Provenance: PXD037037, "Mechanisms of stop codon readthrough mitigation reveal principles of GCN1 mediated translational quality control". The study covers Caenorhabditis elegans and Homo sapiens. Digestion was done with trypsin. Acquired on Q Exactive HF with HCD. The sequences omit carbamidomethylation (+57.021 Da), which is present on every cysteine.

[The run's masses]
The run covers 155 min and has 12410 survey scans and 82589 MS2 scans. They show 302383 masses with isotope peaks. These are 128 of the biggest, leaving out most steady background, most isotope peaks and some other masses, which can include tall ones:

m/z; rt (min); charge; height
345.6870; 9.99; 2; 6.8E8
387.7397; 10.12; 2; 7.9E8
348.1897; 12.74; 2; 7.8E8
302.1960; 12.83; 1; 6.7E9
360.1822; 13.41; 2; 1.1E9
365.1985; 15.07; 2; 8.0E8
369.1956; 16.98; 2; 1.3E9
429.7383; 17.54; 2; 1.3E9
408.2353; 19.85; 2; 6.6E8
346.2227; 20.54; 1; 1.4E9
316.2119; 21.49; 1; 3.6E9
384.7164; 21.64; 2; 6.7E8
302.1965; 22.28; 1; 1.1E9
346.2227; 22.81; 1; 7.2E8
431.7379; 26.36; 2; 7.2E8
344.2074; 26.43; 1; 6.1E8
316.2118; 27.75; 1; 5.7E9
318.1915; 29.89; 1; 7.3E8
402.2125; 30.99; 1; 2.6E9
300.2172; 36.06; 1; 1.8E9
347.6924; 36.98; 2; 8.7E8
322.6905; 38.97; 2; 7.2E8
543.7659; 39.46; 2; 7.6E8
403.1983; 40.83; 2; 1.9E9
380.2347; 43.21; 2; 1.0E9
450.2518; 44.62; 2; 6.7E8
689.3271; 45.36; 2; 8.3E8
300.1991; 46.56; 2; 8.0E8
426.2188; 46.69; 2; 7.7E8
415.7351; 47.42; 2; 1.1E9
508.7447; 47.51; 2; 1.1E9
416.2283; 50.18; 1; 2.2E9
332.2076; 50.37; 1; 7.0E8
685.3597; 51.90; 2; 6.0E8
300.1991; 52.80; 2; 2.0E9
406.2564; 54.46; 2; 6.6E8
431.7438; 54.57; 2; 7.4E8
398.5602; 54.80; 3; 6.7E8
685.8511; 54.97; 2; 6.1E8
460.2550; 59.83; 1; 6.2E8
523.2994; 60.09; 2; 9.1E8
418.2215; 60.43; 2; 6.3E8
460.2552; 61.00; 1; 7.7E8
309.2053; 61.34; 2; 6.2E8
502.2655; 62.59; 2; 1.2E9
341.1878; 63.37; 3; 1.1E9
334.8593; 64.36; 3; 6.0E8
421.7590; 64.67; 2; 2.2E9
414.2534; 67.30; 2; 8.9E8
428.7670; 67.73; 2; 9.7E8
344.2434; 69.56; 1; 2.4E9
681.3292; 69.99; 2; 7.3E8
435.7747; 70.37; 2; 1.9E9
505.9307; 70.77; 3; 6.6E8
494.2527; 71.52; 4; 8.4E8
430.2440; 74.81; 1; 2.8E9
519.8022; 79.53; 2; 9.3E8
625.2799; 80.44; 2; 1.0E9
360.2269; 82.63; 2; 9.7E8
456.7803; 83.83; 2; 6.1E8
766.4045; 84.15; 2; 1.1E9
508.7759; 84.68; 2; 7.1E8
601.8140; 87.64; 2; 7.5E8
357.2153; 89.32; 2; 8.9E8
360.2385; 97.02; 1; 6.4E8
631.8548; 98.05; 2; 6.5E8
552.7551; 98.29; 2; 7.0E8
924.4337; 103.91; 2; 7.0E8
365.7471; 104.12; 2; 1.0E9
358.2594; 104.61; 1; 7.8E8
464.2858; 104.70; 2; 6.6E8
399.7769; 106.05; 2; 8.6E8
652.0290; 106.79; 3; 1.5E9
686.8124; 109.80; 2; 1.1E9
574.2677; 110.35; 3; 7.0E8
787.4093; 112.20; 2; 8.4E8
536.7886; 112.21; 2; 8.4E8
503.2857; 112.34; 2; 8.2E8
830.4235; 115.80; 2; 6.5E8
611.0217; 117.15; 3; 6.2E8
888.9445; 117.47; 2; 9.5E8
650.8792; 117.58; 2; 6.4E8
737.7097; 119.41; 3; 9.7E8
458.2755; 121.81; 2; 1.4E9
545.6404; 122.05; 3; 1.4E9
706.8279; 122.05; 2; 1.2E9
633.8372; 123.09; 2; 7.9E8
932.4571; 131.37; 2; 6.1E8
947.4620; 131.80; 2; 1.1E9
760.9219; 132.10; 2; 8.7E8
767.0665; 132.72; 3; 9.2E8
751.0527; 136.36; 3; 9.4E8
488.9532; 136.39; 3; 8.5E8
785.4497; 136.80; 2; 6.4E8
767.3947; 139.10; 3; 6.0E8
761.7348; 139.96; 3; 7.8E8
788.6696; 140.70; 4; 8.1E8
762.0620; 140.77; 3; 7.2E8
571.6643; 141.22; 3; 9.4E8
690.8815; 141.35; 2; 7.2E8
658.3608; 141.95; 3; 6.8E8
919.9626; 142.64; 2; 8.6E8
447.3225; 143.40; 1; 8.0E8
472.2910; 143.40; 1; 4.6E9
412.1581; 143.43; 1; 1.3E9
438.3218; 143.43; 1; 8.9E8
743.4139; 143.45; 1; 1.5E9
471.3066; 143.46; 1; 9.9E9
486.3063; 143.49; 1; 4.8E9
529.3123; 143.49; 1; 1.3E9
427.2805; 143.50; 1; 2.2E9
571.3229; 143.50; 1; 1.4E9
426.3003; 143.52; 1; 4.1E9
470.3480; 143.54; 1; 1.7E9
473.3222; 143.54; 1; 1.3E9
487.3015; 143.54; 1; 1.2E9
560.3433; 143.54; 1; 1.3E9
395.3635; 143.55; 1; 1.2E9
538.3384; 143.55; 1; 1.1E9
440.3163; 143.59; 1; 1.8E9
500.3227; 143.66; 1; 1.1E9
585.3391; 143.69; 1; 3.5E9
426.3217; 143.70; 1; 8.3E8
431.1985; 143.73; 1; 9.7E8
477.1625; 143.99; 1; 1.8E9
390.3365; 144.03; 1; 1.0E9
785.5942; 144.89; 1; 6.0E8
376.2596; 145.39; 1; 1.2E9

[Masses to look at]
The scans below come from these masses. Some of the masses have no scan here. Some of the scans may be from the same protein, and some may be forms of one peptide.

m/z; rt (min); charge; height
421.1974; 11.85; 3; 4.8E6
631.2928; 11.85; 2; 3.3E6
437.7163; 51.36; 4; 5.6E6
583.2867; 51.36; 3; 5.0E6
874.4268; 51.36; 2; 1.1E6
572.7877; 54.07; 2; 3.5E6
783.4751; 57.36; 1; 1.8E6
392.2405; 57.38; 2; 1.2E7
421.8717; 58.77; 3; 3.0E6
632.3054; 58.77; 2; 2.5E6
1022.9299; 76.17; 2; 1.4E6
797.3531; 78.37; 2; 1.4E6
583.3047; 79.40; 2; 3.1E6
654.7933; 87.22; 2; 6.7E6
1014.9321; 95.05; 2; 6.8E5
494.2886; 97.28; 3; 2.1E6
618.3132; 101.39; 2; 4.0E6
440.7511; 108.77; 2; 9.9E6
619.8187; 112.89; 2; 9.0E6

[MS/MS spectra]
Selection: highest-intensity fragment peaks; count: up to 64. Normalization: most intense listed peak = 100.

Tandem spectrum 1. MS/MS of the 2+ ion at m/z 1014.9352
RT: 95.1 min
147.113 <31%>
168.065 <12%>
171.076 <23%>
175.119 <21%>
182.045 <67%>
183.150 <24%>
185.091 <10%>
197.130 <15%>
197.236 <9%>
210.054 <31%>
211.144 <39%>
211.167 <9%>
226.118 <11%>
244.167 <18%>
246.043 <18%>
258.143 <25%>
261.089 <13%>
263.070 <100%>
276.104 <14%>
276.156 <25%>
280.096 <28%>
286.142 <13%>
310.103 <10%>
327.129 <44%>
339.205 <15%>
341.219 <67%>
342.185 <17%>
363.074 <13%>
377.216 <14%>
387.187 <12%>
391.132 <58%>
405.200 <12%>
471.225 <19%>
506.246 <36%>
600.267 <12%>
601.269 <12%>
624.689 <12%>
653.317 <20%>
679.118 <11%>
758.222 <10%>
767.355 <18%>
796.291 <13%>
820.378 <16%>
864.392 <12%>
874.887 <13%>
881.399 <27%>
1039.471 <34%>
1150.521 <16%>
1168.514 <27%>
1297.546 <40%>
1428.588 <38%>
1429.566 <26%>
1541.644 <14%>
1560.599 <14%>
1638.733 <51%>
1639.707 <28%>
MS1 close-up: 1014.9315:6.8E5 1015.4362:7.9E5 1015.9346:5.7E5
Candidate: DM(+15.99)QPLMEESANNFTEEK
Confidence in the match: 99%
Peak assignments: 147.113 -> y1; 276.156 -> y2; 405.200 -> y3; 506.246 -> y4; 653.317 -> y5; 767.355 -> y6; 881.399 -> y7; 1039.471 -> y9; 1168.514 -> y10; 1297.546 -> y11; 1428.588 -> y12; 1638.733 -> y14; 263.070 -> b2; 391.132 -> b3; 601.269 -> b5; 258.143 -> y2-H2O; 387.187 -> y3-H2O; 874.887 -> y15-H2O 2+; 327.129 -> b3-CH4SO; 183.150 -> int(PL-CO); 211.144 -> int(PL); 226.118 -> int(QP); 261.089 -> int(ME); 276.104 -> int(M(+15.99)Q); 339.205 -> int(QPL); 342.185 -> int(PLM); 471.225 -> int(PLME); 600.267 -> int(PLMEE)

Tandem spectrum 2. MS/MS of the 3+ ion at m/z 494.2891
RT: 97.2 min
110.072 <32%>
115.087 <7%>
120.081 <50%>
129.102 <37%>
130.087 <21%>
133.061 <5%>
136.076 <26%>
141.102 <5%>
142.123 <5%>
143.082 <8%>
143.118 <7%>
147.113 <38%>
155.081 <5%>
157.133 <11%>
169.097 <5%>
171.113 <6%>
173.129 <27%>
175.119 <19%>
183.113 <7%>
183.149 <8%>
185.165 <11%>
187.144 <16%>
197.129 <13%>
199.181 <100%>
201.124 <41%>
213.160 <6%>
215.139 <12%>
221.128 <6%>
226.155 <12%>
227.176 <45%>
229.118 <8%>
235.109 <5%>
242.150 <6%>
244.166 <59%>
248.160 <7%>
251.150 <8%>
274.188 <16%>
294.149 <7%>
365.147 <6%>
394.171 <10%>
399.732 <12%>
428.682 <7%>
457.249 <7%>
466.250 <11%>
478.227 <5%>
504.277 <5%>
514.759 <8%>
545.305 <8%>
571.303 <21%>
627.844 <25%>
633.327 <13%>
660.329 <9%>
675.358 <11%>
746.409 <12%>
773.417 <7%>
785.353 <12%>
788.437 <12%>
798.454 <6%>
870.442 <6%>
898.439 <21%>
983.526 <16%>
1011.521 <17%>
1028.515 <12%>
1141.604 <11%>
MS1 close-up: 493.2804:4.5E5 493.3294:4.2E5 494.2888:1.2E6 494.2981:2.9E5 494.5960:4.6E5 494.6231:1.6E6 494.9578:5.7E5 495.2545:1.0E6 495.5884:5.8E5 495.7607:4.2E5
Candidate: LLILDDNRGNLPK
Confidence in the match: 90%
Also possible: ILILDDNRGNLPK (prob. 5%)
I/L variants: identical fragment masses.
Peak assignments under the best match: 147.113 -> y1; 244.166 -> y2; 798.454 -> y7; 399.732 -> y7 2+; 457.249 -> y8 2+; 1028.515 -> y9; 514.759 -> y9 2+; 1141.604 -> y10; 571.303 -> y10 2+; 627.844 -> y11 2+; 227.176 -> b2; 129.102 -> y1-H2O; 130.087 -> y1-NH3; 226.155 -> y2-H2O; 199.181 -> a2

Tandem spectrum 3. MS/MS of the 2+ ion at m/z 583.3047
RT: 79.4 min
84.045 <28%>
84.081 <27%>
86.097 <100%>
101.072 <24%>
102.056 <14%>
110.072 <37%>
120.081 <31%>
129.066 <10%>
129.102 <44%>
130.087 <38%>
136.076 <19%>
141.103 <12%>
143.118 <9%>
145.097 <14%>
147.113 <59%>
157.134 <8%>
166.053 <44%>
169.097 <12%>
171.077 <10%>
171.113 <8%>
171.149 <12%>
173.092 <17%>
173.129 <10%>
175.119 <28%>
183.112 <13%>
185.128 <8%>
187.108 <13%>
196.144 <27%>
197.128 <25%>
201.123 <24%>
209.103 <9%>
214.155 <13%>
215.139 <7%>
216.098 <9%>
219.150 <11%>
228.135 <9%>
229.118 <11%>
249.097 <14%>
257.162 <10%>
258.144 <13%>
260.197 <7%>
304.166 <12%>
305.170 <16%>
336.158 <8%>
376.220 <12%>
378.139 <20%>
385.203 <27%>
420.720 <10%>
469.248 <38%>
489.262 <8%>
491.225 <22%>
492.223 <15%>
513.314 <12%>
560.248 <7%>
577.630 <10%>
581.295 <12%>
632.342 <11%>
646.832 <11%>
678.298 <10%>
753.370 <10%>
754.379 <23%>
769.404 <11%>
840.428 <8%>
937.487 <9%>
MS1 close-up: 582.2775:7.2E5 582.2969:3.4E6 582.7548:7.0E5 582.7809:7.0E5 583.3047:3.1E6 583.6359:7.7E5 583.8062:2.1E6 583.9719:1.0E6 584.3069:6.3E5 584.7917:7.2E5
Candidate: LDPAHADWIK
Confidence in the match: 99%
Peak assignments: 147.113 -> y1; 260.197 -> y2; 632.342 -> y5; 769.404 -> y6; 385.203 -> y6 2+; 840.428 -> y7; 420.720 -> y7 2+; 937.487 -> y8; 469.248 -> y8 2+; 229.118 -> b2; 129.102 -> y1-H2O; 130.087 -> y1-NH3; 201.123 -> a2; 492.223 -> int(PAHAD); 678.298 -> int(PAHADW); 84.081 -> K-NH3 immonium; 86.097 -> L/I immonium; 110.072 -> H immonium

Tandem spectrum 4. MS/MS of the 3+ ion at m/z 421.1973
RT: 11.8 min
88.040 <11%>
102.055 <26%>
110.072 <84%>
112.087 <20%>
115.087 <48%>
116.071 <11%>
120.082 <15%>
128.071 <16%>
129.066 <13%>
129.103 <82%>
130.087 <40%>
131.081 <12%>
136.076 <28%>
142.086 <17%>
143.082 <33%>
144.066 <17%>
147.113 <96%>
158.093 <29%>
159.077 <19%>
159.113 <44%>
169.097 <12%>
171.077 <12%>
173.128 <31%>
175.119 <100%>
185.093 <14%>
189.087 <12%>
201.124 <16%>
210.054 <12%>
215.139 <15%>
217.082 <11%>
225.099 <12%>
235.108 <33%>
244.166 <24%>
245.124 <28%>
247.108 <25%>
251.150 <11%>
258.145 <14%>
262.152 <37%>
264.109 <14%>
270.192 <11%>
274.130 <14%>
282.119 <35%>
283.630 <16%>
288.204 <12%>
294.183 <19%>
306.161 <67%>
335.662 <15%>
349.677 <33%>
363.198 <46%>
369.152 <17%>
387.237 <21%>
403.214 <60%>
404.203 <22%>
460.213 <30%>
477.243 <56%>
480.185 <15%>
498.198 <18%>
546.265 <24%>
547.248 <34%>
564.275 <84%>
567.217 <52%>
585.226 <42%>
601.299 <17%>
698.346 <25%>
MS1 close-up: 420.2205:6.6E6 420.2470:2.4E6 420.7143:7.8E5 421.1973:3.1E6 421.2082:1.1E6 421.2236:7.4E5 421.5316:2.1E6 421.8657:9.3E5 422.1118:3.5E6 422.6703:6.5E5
Candidate: SGHSESLSNTSR
Confidence in the match: 99%
Peak assignments: 175.119 -> y1; 262.152 -> y2; 363.198 -> y3; 477.243 -> y4; 564.275 -> y5; 282.119 -> b3; 369.152 -> b4; 498.198 -> b5; 585.226 -> b6; 158.093 -> y1-NH3; 245.124 -> y2-NH3; 460.213 -> y4-NH3; 546.265 -> y5-H2O; 547.248 -> y5-NH3; 274.130 -> y5-NH3 2+; 264.109 -> b3-H2O; 480.185 -> b5-H2O; 567.217 -> b6-H2O; 171.077 -> int(TS-H2O); 173.128 -> int(SL-CO); 189.087 -> int(TS); 201.124 -> int(SL); 217.082 -> int(SE); 225.099 -> int(HS); 102.055 -> E immonium; 110.072 -> H immonium; 112.087 -> R-NH3 immonium

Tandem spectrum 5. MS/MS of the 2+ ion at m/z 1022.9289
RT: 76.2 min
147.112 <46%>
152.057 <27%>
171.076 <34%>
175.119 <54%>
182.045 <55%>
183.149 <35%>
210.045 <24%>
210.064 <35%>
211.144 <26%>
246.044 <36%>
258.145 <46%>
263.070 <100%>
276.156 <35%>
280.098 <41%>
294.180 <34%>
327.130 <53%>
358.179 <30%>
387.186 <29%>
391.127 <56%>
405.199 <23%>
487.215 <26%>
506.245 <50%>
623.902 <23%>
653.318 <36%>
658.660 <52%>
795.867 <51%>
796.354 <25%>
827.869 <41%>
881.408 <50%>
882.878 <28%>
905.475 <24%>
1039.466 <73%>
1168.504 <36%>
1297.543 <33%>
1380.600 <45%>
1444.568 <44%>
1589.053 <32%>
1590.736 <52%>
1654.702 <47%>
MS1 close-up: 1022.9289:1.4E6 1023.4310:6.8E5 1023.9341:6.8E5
Compared with scan 1, the neutral mass is about 15.99 Da heavier. Recurring here: that scan's y2, y3, y4, y5, y7, y9, y10 and y11. Moved by the same mass: that scan's y12 to 1444.568, y14 to 1654.702.
Candidate: DM(+15.99)QPLM(+15.99)EESANNFTEEK
Confidence in the match: 99%
Peak assignments: 147.112 -> y1; 276.156 -> y2; 405.199 -> y3; 506.245 -> y4; 653.318 -> y5; 881.408 -> y7; 1039.466 -> y9; 1168.504 -> y10; 1297.543 -> y11; 1444.568 -> y12; 1654.702 -> y14; 827.869 -> y14 2+; 263.070 -> b2; 391.127 -> b3; 258.145 -> y2-H2O; 387.186 -> y3-H2O; 795.867 -> y14-CH4SO 2+; 882.878 -> y15-H2O 2+; 327.130 -> b3-CH4SO; 183.149 -> int(PL-CO); 211.144 -> int(PL); 358.179 -> int(PLM(+15.99))

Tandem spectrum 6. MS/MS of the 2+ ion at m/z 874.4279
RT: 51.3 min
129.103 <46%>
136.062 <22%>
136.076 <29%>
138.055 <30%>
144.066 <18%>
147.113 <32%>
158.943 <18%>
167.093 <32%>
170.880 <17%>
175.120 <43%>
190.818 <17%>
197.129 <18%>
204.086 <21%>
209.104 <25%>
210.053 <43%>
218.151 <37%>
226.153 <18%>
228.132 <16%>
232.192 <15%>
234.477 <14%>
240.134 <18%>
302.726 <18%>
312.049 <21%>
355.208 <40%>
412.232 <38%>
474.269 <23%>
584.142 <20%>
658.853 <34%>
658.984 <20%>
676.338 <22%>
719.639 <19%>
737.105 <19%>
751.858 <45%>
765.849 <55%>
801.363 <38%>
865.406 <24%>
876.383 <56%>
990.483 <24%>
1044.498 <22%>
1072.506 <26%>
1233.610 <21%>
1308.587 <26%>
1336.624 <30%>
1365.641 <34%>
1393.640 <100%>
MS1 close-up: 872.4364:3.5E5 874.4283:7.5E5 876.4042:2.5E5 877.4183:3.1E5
Candidate: GAAERDFEPVTYGHAK
Confidence in the match: 90%
Peak assignments: 147.113 -> y1; 218.151 -> y2; 355.208 -> y3; 412.232 -> y4; 676.338 -> y6; 876.383 -> b8; 1072.506 -> b10; 1336.624 -> b12; 1393.640 -> b13; 765.849 -> b14 2+; 801.363 -> b15 2+; 129.103 -> y1-H2O; 1365.641 -> a13; 865.406 -> precursor-H2O 2+; 197.129 -> int(PV); 209.104 -> int(HA); 136.076 -> Y immonium

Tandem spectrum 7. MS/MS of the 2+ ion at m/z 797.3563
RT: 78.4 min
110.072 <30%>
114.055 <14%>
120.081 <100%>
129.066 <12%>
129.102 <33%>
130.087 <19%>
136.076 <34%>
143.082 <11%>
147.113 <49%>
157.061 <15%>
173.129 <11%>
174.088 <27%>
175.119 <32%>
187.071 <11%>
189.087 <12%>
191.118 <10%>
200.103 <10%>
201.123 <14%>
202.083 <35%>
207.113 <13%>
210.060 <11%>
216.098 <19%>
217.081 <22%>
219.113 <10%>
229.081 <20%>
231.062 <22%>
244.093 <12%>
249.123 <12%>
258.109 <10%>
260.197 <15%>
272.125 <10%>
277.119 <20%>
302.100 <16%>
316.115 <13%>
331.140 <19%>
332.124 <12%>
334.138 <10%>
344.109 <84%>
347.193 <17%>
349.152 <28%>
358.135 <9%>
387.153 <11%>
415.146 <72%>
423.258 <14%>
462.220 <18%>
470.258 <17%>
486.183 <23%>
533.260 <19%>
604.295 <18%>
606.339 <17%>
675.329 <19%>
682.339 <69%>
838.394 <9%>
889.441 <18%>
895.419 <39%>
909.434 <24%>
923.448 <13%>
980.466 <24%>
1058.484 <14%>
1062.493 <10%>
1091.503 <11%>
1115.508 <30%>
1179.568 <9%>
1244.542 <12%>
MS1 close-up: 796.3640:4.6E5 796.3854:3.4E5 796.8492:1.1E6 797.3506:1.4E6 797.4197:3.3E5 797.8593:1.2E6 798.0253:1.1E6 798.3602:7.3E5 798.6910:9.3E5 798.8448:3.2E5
Candidate: (+42.01)-ADDAAQAGDNAEYIK
Confidence in the match: 99%
Peak assignments: 147.113 -> y1; 260.197 -> y2; 423.258 -> y3; 909.434 -> y8; 980.466 -> y9; 1179.568 -> y11; 114.055 -> b1; 229.081 -> b2; 344.109 -> b3; 415.146 -> b4; 486.183 -> b5; 129.102 -> y1-H2O; 130.087 -> y1-NH3; 1091.503 -> y10-NH3; 316.115 -> a3; 387.153 -> a4; 244.093 -> int(AGD); 258.109 -> int(DAA); 302.100 -> int(DDA); 358.135 -> int(AGDN); 136.076 -> Y immonium

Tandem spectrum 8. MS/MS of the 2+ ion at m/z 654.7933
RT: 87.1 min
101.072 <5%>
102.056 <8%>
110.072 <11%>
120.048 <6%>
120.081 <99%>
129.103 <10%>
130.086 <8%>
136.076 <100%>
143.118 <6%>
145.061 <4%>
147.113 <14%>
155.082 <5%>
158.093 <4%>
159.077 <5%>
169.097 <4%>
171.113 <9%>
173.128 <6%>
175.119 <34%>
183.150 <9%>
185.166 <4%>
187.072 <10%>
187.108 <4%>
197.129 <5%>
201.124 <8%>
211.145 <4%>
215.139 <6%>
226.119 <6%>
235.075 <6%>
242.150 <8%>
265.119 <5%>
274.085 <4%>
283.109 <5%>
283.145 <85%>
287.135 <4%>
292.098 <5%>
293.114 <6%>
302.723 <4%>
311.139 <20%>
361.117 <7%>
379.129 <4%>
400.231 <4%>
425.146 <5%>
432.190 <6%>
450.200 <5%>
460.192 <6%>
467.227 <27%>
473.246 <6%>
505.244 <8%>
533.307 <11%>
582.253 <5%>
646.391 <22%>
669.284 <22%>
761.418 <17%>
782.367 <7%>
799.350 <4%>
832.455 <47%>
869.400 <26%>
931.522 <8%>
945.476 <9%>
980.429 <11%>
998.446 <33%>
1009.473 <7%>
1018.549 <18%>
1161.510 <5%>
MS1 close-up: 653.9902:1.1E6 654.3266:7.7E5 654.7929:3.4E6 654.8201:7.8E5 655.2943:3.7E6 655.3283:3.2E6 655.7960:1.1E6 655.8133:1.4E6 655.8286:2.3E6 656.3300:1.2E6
Candidate: FYESLSDYER
Confidence in the match: 99%
Peak assignments: 175.119 -> y1; 467.227 -> y3; 582.253 -> y4; 669.284 -> y5; 782.367 -> y6; 869.400 -> y7; 998.446 -> y8; 1161.510 -> y9; 311.139 -> b2; 158.093 -> y1-NH3; 287.135 -> y2-NH3; 450.200 -> y3-NH3; 980.429 -> y8-H2O; 283.145 -> a2; 173.128 -> int(SL-CO); 201.124 -> int(SL); 265.119 -> int(YE-CO); 293.114 -> int(YE); 102.056 -> E immonium; 120.081 -> F immonium; 136.076 -> Y immonium

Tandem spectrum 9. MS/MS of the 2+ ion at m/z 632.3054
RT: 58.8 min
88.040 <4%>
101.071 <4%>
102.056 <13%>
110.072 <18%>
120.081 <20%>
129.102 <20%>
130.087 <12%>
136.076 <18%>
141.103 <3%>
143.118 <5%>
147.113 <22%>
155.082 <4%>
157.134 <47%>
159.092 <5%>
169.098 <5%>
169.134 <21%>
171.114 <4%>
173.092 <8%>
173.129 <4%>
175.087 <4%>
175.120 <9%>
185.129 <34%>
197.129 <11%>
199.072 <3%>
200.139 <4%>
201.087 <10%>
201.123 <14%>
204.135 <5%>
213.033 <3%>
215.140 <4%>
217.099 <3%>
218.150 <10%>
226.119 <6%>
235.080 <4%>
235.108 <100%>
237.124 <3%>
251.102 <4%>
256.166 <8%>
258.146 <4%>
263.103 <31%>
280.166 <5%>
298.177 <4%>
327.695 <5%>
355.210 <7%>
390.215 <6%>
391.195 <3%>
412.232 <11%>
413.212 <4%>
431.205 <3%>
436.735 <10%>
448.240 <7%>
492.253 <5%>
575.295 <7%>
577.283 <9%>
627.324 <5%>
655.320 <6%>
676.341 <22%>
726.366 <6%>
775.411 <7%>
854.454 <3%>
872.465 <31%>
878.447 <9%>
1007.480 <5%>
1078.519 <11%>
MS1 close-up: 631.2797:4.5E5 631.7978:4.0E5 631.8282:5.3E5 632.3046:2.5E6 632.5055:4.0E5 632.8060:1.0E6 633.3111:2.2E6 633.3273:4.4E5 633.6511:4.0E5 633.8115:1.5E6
Relative to scan 6, this peptide measures about 484.25 Da lighter. Shared peaks include scan 6's y1, y2, y3, y4 and y6.
Candidate: DFEPVTYGHAK
Confidence in the match: 99%
Peak assignments: 147.113 -> y1; 218.150 -> y2; 355.210 -> y3; 412.232 -> y4; 575.295 -> y5; 676.341 -> y6; 775.411 -> y7; 872.465 -> y8; 436.735 -> y8 2+; 263.103 -> b2; 129.102 -> y1-H2O; 130.087 -> y1-NH3; 200.139 -> y2-H2O; 201.123 -> y2-NH3; 854.454 -> y8-H2O; 492.253 -> y9-H2O 2+; 88.040 -> a1; 235.108 -> a2; 169.134 -> int(PV-CO); 197.129 -> int(PV); 280.166 -> int(PVT-H2O); 298.177 -> int(PVT); 655.320 -> int(PVTYGH); 102.056 -> E immonium; 110.072 -> H immonium; 120.081 -> F immonium; 136.076 -> Y immonium
Probably mixed in: ALAESTIETEAK, charge 2, m/z 631.83; its peaks: 185.129 -> b2; 256.166 -> b3; 448.240 -> y4; 577.283 -> y5; 878.447 -> y8

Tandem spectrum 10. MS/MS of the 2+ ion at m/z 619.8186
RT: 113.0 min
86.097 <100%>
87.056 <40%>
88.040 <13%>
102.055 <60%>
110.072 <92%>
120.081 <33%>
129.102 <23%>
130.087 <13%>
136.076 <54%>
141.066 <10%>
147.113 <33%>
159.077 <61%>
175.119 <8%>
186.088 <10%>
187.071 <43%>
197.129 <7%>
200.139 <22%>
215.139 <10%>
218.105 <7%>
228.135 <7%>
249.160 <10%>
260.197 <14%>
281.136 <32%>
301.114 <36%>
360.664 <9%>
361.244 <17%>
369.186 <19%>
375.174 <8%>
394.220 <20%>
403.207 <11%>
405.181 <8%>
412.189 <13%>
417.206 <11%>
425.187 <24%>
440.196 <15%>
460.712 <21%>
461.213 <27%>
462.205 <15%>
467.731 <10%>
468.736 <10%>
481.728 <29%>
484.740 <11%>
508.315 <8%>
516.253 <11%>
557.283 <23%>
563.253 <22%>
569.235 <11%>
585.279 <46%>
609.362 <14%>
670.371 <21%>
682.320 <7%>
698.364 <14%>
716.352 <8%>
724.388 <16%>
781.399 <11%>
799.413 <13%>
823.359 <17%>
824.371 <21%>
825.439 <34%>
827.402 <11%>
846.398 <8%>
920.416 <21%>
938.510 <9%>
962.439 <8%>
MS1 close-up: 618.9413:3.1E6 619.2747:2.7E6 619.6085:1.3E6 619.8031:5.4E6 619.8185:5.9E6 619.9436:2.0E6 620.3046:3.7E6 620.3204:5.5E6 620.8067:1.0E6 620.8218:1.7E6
Candidate: DANLTDTFTLK
Confidence in the match: 99%
Peak assignments: 147.113 -> y1; 260.197 -> y2; 361.244 -> y3; 508.315 -> y4; 609.362 -> y5; 724.388 -> y6; 825.439 -> y7; 187.071 -> b2; 301.114 -> b3; 129.102 -> y1-H2O; 130.087 -> y1-NH3; 88.040 -> a1; 159.077 -> a2; 86.097 -> L/I immonium; 87.056 -> N immonium; 120.081 -> F immonium

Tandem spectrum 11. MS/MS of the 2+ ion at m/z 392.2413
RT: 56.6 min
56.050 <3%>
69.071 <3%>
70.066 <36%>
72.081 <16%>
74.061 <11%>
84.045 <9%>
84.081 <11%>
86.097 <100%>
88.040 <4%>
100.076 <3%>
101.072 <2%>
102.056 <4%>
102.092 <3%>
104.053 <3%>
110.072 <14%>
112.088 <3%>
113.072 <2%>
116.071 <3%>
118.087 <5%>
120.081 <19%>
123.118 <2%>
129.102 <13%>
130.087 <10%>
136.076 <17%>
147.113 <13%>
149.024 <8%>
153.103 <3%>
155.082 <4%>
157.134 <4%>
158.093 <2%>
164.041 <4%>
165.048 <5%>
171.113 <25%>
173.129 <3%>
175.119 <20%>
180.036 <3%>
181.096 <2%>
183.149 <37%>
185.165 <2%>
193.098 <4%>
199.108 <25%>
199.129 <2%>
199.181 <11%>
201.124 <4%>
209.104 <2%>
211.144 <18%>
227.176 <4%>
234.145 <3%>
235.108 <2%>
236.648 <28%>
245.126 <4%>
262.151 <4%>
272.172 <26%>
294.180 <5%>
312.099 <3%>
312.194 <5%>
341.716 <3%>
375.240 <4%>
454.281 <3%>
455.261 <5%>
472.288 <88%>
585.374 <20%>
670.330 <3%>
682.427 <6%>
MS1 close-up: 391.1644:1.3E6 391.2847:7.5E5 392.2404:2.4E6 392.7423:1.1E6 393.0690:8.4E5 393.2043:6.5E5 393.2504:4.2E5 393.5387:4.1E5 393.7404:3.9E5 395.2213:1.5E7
Candidate: TPLPISR
Confidence in the match: 98%
Peak assignments: 175.119 -> y1; 262.151 -> y2; 375.240 -> y3; 472.288 -> y4; 236.648 -> y4 2+; 585.374 -> y5; 682.427 -> y6; 341.716 -> y6 2+; 199.108 -> b2; 312.194 -> b3; 158.093 -> y1-NH3; 245.126 -> y2-NH3; 454.281 -> y4-H2O; 455.261 -> y4-NH3; 181.096 -> b2-H2O; 294.180 -> b3-H2O; 74.061 -> a1; 171.113 -> a2; 173.129 -> int(IS-CO); 183.149 -> int(PL-CO); 201.124 -> int(IS); 211.144 -> int(PL); 70.066 -> P immonium; 86.097 -> L/I immonium; 112.088 -> R-NH3 immonium

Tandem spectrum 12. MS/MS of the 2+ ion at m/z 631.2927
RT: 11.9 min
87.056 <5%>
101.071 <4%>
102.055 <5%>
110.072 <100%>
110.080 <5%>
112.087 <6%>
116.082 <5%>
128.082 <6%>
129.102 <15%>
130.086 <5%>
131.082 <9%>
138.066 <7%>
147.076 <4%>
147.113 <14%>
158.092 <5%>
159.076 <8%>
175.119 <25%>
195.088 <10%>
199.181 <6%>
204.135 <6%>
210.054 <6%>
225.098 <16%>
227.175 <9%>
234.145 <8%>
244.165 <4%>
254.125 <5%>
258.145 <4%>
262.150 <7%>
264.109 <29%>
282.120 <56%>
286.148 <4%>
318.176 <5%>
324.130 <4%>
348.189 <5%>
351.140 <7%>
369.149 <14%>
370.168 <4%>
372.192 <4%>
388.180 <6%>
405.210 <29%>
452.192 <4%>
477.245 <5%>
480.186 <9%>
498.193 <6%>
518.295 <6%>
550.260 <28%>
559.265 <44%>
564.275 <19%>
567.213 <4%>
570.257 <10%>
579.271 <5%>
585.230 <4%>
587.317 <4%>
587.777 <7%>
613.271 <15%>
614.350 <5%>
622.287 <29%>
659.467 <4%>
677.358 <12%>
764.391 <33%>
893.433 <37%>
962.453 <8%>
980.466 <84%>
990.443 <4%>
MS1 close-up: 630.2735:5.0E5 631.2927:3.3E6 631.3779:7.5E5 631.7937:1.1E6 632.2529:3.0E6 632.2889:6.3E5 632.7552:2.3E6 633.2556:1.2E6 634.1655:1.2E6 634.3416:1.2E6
The same neutral mass as scan 4, in a different charge state and at about the same time. The peaks in common include scan 4's b3, b4, b5, b6, y1, y2, y4 and y5.
Candidate: SGHSESLSNTSR
Confidence in the match: 99%
Peak assignments: 175.119 -> y1; 262.150 -> y2; 477.245 -> y4; 564.275 -> y5; 677.358 -> y6; 764.391 -> y7; 893.433 -> y8; 980.466 -> y9; 559.265 -> y10 2+; 587.777 -> y11 2+; 282.120 -> b3; 369.149 -> b4; 498.193 -> b5; 585.230 -> b6; 158.092 -> y1-NH3; 962.453 -> y9-H2O; 550.260 -> y10-H2O 2+; 264.109 -> b3-H2O; 351.140 -> b4-H2O; 480.186 -> b5-H2O; 567.213 -> b6-H2O; 254.125 -> a3; 622.287 -> precursor-H2O 2+; 195.088 -> int(GH); 225.098 -> int(HS); 87.056 -> N immonium; 102.055 -> E immonium; 110.072 -> H immonium; 112.087 -> R-NH3 immonium

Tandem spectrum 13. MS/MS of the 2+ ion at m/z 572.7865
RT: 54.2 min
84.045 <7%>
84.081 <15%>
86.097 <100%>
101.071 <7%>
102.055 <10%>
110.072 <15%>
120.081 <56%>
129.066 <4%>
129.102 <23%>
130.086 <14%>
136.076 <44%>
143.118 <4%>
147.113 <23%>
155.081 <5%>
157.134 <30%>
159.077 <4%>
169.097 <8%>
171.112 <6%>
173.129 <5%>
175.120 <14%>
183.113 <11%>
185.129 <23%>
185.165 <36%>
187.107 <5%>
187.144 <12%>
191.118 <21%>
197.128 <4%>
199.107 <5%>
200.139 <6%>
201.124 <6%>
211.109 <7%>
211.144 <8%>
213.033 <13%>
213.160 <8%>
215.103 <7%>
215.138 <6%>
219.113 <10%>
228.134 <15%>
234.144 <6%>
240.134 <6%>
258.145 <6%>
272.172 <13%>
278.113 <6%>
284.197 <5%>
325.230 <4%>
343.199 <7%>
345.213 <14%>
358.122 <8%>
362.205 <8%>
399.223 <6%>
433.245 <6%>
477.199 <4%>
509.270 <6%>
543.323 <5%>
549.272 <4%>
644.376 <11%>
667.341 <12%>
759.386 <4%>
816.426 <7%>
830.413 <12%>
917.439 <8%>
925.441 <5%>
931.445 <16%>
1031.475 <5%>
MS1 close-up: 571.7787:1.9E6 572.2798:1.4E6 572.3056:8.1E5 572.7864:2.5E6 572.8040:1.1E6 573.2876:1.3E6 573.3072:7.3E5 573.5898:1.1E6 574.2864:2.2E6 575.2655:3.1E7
Candidate: INSYGTFGASK
Confidence in the match: 99%
Peak assignments: 147.113 -> y1; 234.144 -> y2; 362.205 -> y4; 509.270 -> y5; 667.341 -> y7; 830.413 -> y8; 917.439 -> y9; 1031.475 -> y10; 228.134 -> b2; 129.102 -> y1-H2O; 130.086 -> y1-NH3; 211.109 -> b2-NH3; 200.139 -> a2; 101.071 -> int(GA-CO); 129.066 -> int(GA); 159.077 -> int(GT); 84.081 -> K-NH3 immonium; 86.097 -> L/I immonium; 120.081 -> F immonium; 136.076 -> Y immonium

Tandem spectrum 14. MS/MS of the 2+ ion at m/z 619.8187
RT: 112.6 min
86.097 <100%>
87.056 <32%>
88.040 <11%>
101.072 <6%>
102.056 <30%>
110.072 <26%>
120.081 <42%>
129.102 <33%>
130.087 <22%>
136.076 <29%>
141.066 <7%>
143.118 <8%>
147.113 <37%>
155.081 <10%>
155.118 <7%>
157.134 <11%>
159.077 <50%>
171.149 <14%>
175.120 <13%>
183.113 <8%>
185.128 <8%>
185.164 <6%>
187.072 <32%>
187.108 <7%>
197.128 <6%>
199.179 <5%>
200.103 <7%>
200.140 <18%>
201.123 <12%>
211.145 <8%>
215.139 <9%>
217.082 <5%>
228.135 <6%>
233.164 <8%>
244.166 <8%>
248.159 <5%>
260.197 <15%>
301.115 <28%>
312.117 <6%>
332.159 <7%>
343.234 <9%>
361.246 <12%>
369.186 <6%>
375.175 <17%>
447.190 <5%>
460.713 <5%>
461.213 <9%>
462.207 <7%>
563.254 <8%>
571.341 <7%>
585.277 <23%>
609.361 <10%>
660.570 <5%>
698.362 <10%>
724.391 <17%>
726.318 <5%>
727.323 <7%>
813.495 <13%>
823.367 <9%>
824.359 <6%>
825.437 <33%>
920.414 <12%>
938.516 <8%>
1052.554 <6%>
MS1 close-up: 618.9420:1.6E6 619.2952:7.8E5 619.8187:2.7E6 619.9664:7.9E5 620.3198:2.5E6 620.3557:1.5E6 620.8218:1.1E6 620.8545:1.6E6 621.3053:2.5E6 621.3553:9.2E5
Same precursor as scan 10 and at about the same time. Shared peaks include that scan's b2, b3, y1, y2, y3, y5, y6 and y7.
Candidate: DANLTDTFTLK
Confidence in the match: 99%
Peak assignments: 147.113 -> y1; 260.197 -> y2; 361.246 -> y3; 609.361 -> y5; 724.391 -> y6; 825.437 -> y7; 938.516 -> y8; 1052.554 -> y9; 187.072 -> b2; 301.115 -> b3; 129.102 -> y1-H2O; 130.087 -> y1-NH3; 343.234 -> y3-H2O; 88.040 -> a1; 159.077 -> a2; 197.128 -> int(LT-H2O); 200.140 -> int(NL-CO); 215.139 -> int(LT); 217.082 -> int(TD); 228.135 -> int(NL); 86.097 -> L/I immonium; 87.056 -> N immonium; 120.081 -> F immonium

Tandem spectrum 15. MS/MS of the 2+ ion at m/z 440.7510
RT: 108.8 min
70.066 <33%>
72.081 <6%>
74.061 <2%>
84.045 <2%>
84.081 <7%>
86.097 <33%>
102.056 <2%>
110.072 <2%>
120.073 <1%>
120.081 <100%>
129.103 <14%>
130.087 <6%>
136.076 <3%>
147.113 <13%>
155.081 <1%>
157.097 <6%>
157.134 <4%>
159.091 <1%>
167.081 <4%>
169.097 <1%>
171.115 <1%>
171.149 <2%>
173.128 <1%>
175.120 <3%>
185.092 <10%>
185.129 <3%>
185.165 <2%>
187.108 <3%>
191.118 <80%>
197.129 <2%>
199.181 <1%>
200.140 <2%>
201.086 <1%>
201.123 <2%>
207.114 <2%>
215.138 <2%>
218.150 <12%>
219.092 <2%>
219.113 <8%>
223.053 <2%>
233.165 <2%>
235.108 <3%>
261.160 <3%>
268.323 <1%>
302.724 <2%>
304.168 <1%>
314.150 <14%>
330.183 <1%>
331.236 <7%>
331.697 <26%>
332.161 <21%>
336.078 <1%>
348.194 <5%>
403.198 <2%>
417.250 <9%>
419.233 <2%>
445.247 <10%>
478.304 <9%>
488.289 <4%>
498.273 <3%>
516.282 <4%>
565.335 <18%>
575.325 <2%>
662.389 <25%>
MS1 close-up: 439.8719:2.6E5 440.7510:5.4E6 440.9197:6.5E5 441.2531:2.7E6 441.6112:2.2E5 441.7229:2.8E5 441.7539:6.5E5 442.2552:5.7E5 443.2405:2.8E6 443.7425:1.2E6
Candidate: AFPSFLAK
Confidence in the match: 99%
Peak assignments: 147.113 -> y1; 218.150 -> y2; 331.236 -> y3; 478.304 -> y4; 565.335 -> y5; 662.389 -> y6; 331.697 -> y6 2+; 219.113 -> b2; 403.198 -> b4; 129.103 -> y1-H2O; 130.087 -> y1-NH3; 200.140 -> y2-H2O; 201.123 -> y2-NH3; 191.118 -> a2; 157.097 -> int(PS-CO); 157.134 -> int(LA-CO); 167.081 -> int(PS-H2O); 185.092 -> int(PS); 185.129 -> int(LA); 207.114 -> int(SF-CO); 233.165 -> int(FL-CO); 235.108 -> int(SF); 261.160 -> int(FL); 314.150 -> int(FPS-H2O); 330.183 -> int(SFL-H2O); 332.161 -> int(FPS); 348.194 -> int(SFL); 445.247 -> int(PSFL); 516.282 -> int(PSFLA); 70.066 -> P immonium; 84.081 -> K-NH3 immonium; 86.097 -> L/I immonium; 120.081 -> F immonium

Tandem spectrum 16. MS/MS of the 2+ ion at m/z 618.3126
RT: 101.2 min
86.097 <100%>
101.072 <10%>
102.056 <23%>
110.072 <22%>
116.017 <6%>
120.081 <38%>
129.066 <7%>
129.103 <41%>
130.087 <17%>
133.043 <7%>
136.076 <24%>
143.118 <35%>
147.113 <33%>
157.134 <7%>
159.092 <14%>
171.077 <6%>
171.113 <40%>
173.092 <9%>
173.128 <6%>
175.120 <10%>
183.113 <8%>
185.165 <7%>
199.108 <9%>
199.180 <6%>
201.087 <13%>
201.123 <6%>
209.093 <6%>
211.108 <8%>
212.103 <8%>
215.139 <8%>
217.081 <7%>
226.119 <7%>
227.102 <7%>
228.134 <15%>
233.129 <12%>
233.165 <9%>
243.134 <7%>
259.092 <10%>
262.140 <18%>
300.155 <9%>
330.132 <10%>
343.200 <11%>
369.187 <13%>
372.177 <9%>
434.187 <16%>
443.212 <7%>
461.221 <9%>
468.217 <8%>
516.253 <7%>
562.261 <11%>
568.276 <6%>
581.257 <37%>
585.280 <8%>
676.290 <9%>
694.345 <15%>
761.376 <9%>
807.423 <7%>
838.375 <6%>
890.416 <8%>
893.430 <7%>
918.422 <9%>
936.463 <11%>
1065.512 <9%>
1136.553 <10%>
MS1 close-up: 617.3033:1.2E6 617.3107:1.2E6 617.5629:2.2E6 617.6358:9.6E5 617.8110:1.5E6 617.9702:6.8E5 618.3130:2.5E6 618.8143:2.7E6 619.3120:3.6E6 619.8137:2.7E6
Candidate: VAEELIFGDDK
Confidence in the match: 99%
Peak assignments: 147.113 -> y1; 262.140 -> y2; 434.187 -> y4; 581.257 -> y5; 694.345 -> y6; 807.423 -> y7; 936.463 -> y8; 1065.512 -> y9; 1136.553 -> y10; 171.113 -> b2; 300.155 -> b3; 129.103 -> y1-H2O; 130.087 -> y1-NH3; 143.118 -> a2; 173.092 -> int(AE-CO); 201.087 -> int(AE); 215.139 -> int(EL-CO); 243.134 -> int(EL); 259.092 -> int(EE); 330.132 -> int(AEE); 372.177 -> int(EEL); 443.212 -> int(AEEL); 86.097 -> L/I immonium; 102.056 -> E immonium; 120.081 -> F immonium

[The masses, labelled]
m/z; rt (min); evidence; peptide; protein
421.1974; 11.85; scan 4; SGHSESLSNTSR; pezo-1
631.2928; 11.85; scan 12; SGHSESLSNTSR; pezo-1
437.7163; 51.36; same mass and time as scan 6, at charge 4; GAAERDFEPVTYGHAK; pezo-1
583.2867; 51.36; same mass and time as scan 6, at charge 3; GAAERDFEPVTYGHAK; pezo-1
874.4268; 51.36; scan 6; GAAERDFEPVTYGHAK; pezo-1
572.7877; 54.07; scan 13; INSYGTFGASK; pezo-1
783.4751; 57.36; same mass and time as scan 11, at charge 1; TPLPISR; ndrr-1
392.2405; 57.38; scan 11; TPLPISR; ndrr-1
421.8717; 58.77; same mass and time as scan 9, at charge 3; DFEPVTYGHAK; pezo-1
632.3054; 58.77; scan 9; DFEPVTYGHAK; pezo-1
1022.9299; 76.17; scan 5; DM(+15.99)QPLM(+15.99)EESANNFTEEK; ndrr-1
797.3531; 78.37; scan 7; (+42.01)-ADDAAQAGDNAEYIK; smo-1
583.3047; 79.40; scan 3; LDPAHADWIK; ndrr-1
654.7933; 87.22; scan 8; FYESLSDYER; pezo-1
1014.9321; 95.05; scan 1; DM(+15.99)QPLMEESANNFTEEK; ndrr-1
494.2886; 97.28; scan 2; LLILDDNRGNLPK; gba-1 (or a close relative)
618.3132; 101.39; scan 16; VAEELIFGDDK; ymel-1
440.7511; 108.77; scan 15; AFPSFLAK; pezo-1
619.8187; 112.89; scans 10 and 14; DANLTDTFTLK; pezo-1

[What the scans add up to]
- Scans 1, 3, 5 and 11: 3 peptides of Protein NDRG3 (ndrr-1, Q9U283). These scans cover residues 12-28, 235-241 and 274-283 of its 343 residues.
- Scans 4, 6, 8, 9, 10, 12, 13, 14 and 15: 7 peptides of Piezo-type mechanosensitive ion channel component 1 (pezo-1, A0A061ACU2). These scans cover residues 581-590, 594-604, 1383-1398, 1548-1559, 1735-1745 and 2343-2350 of its 2442 residues.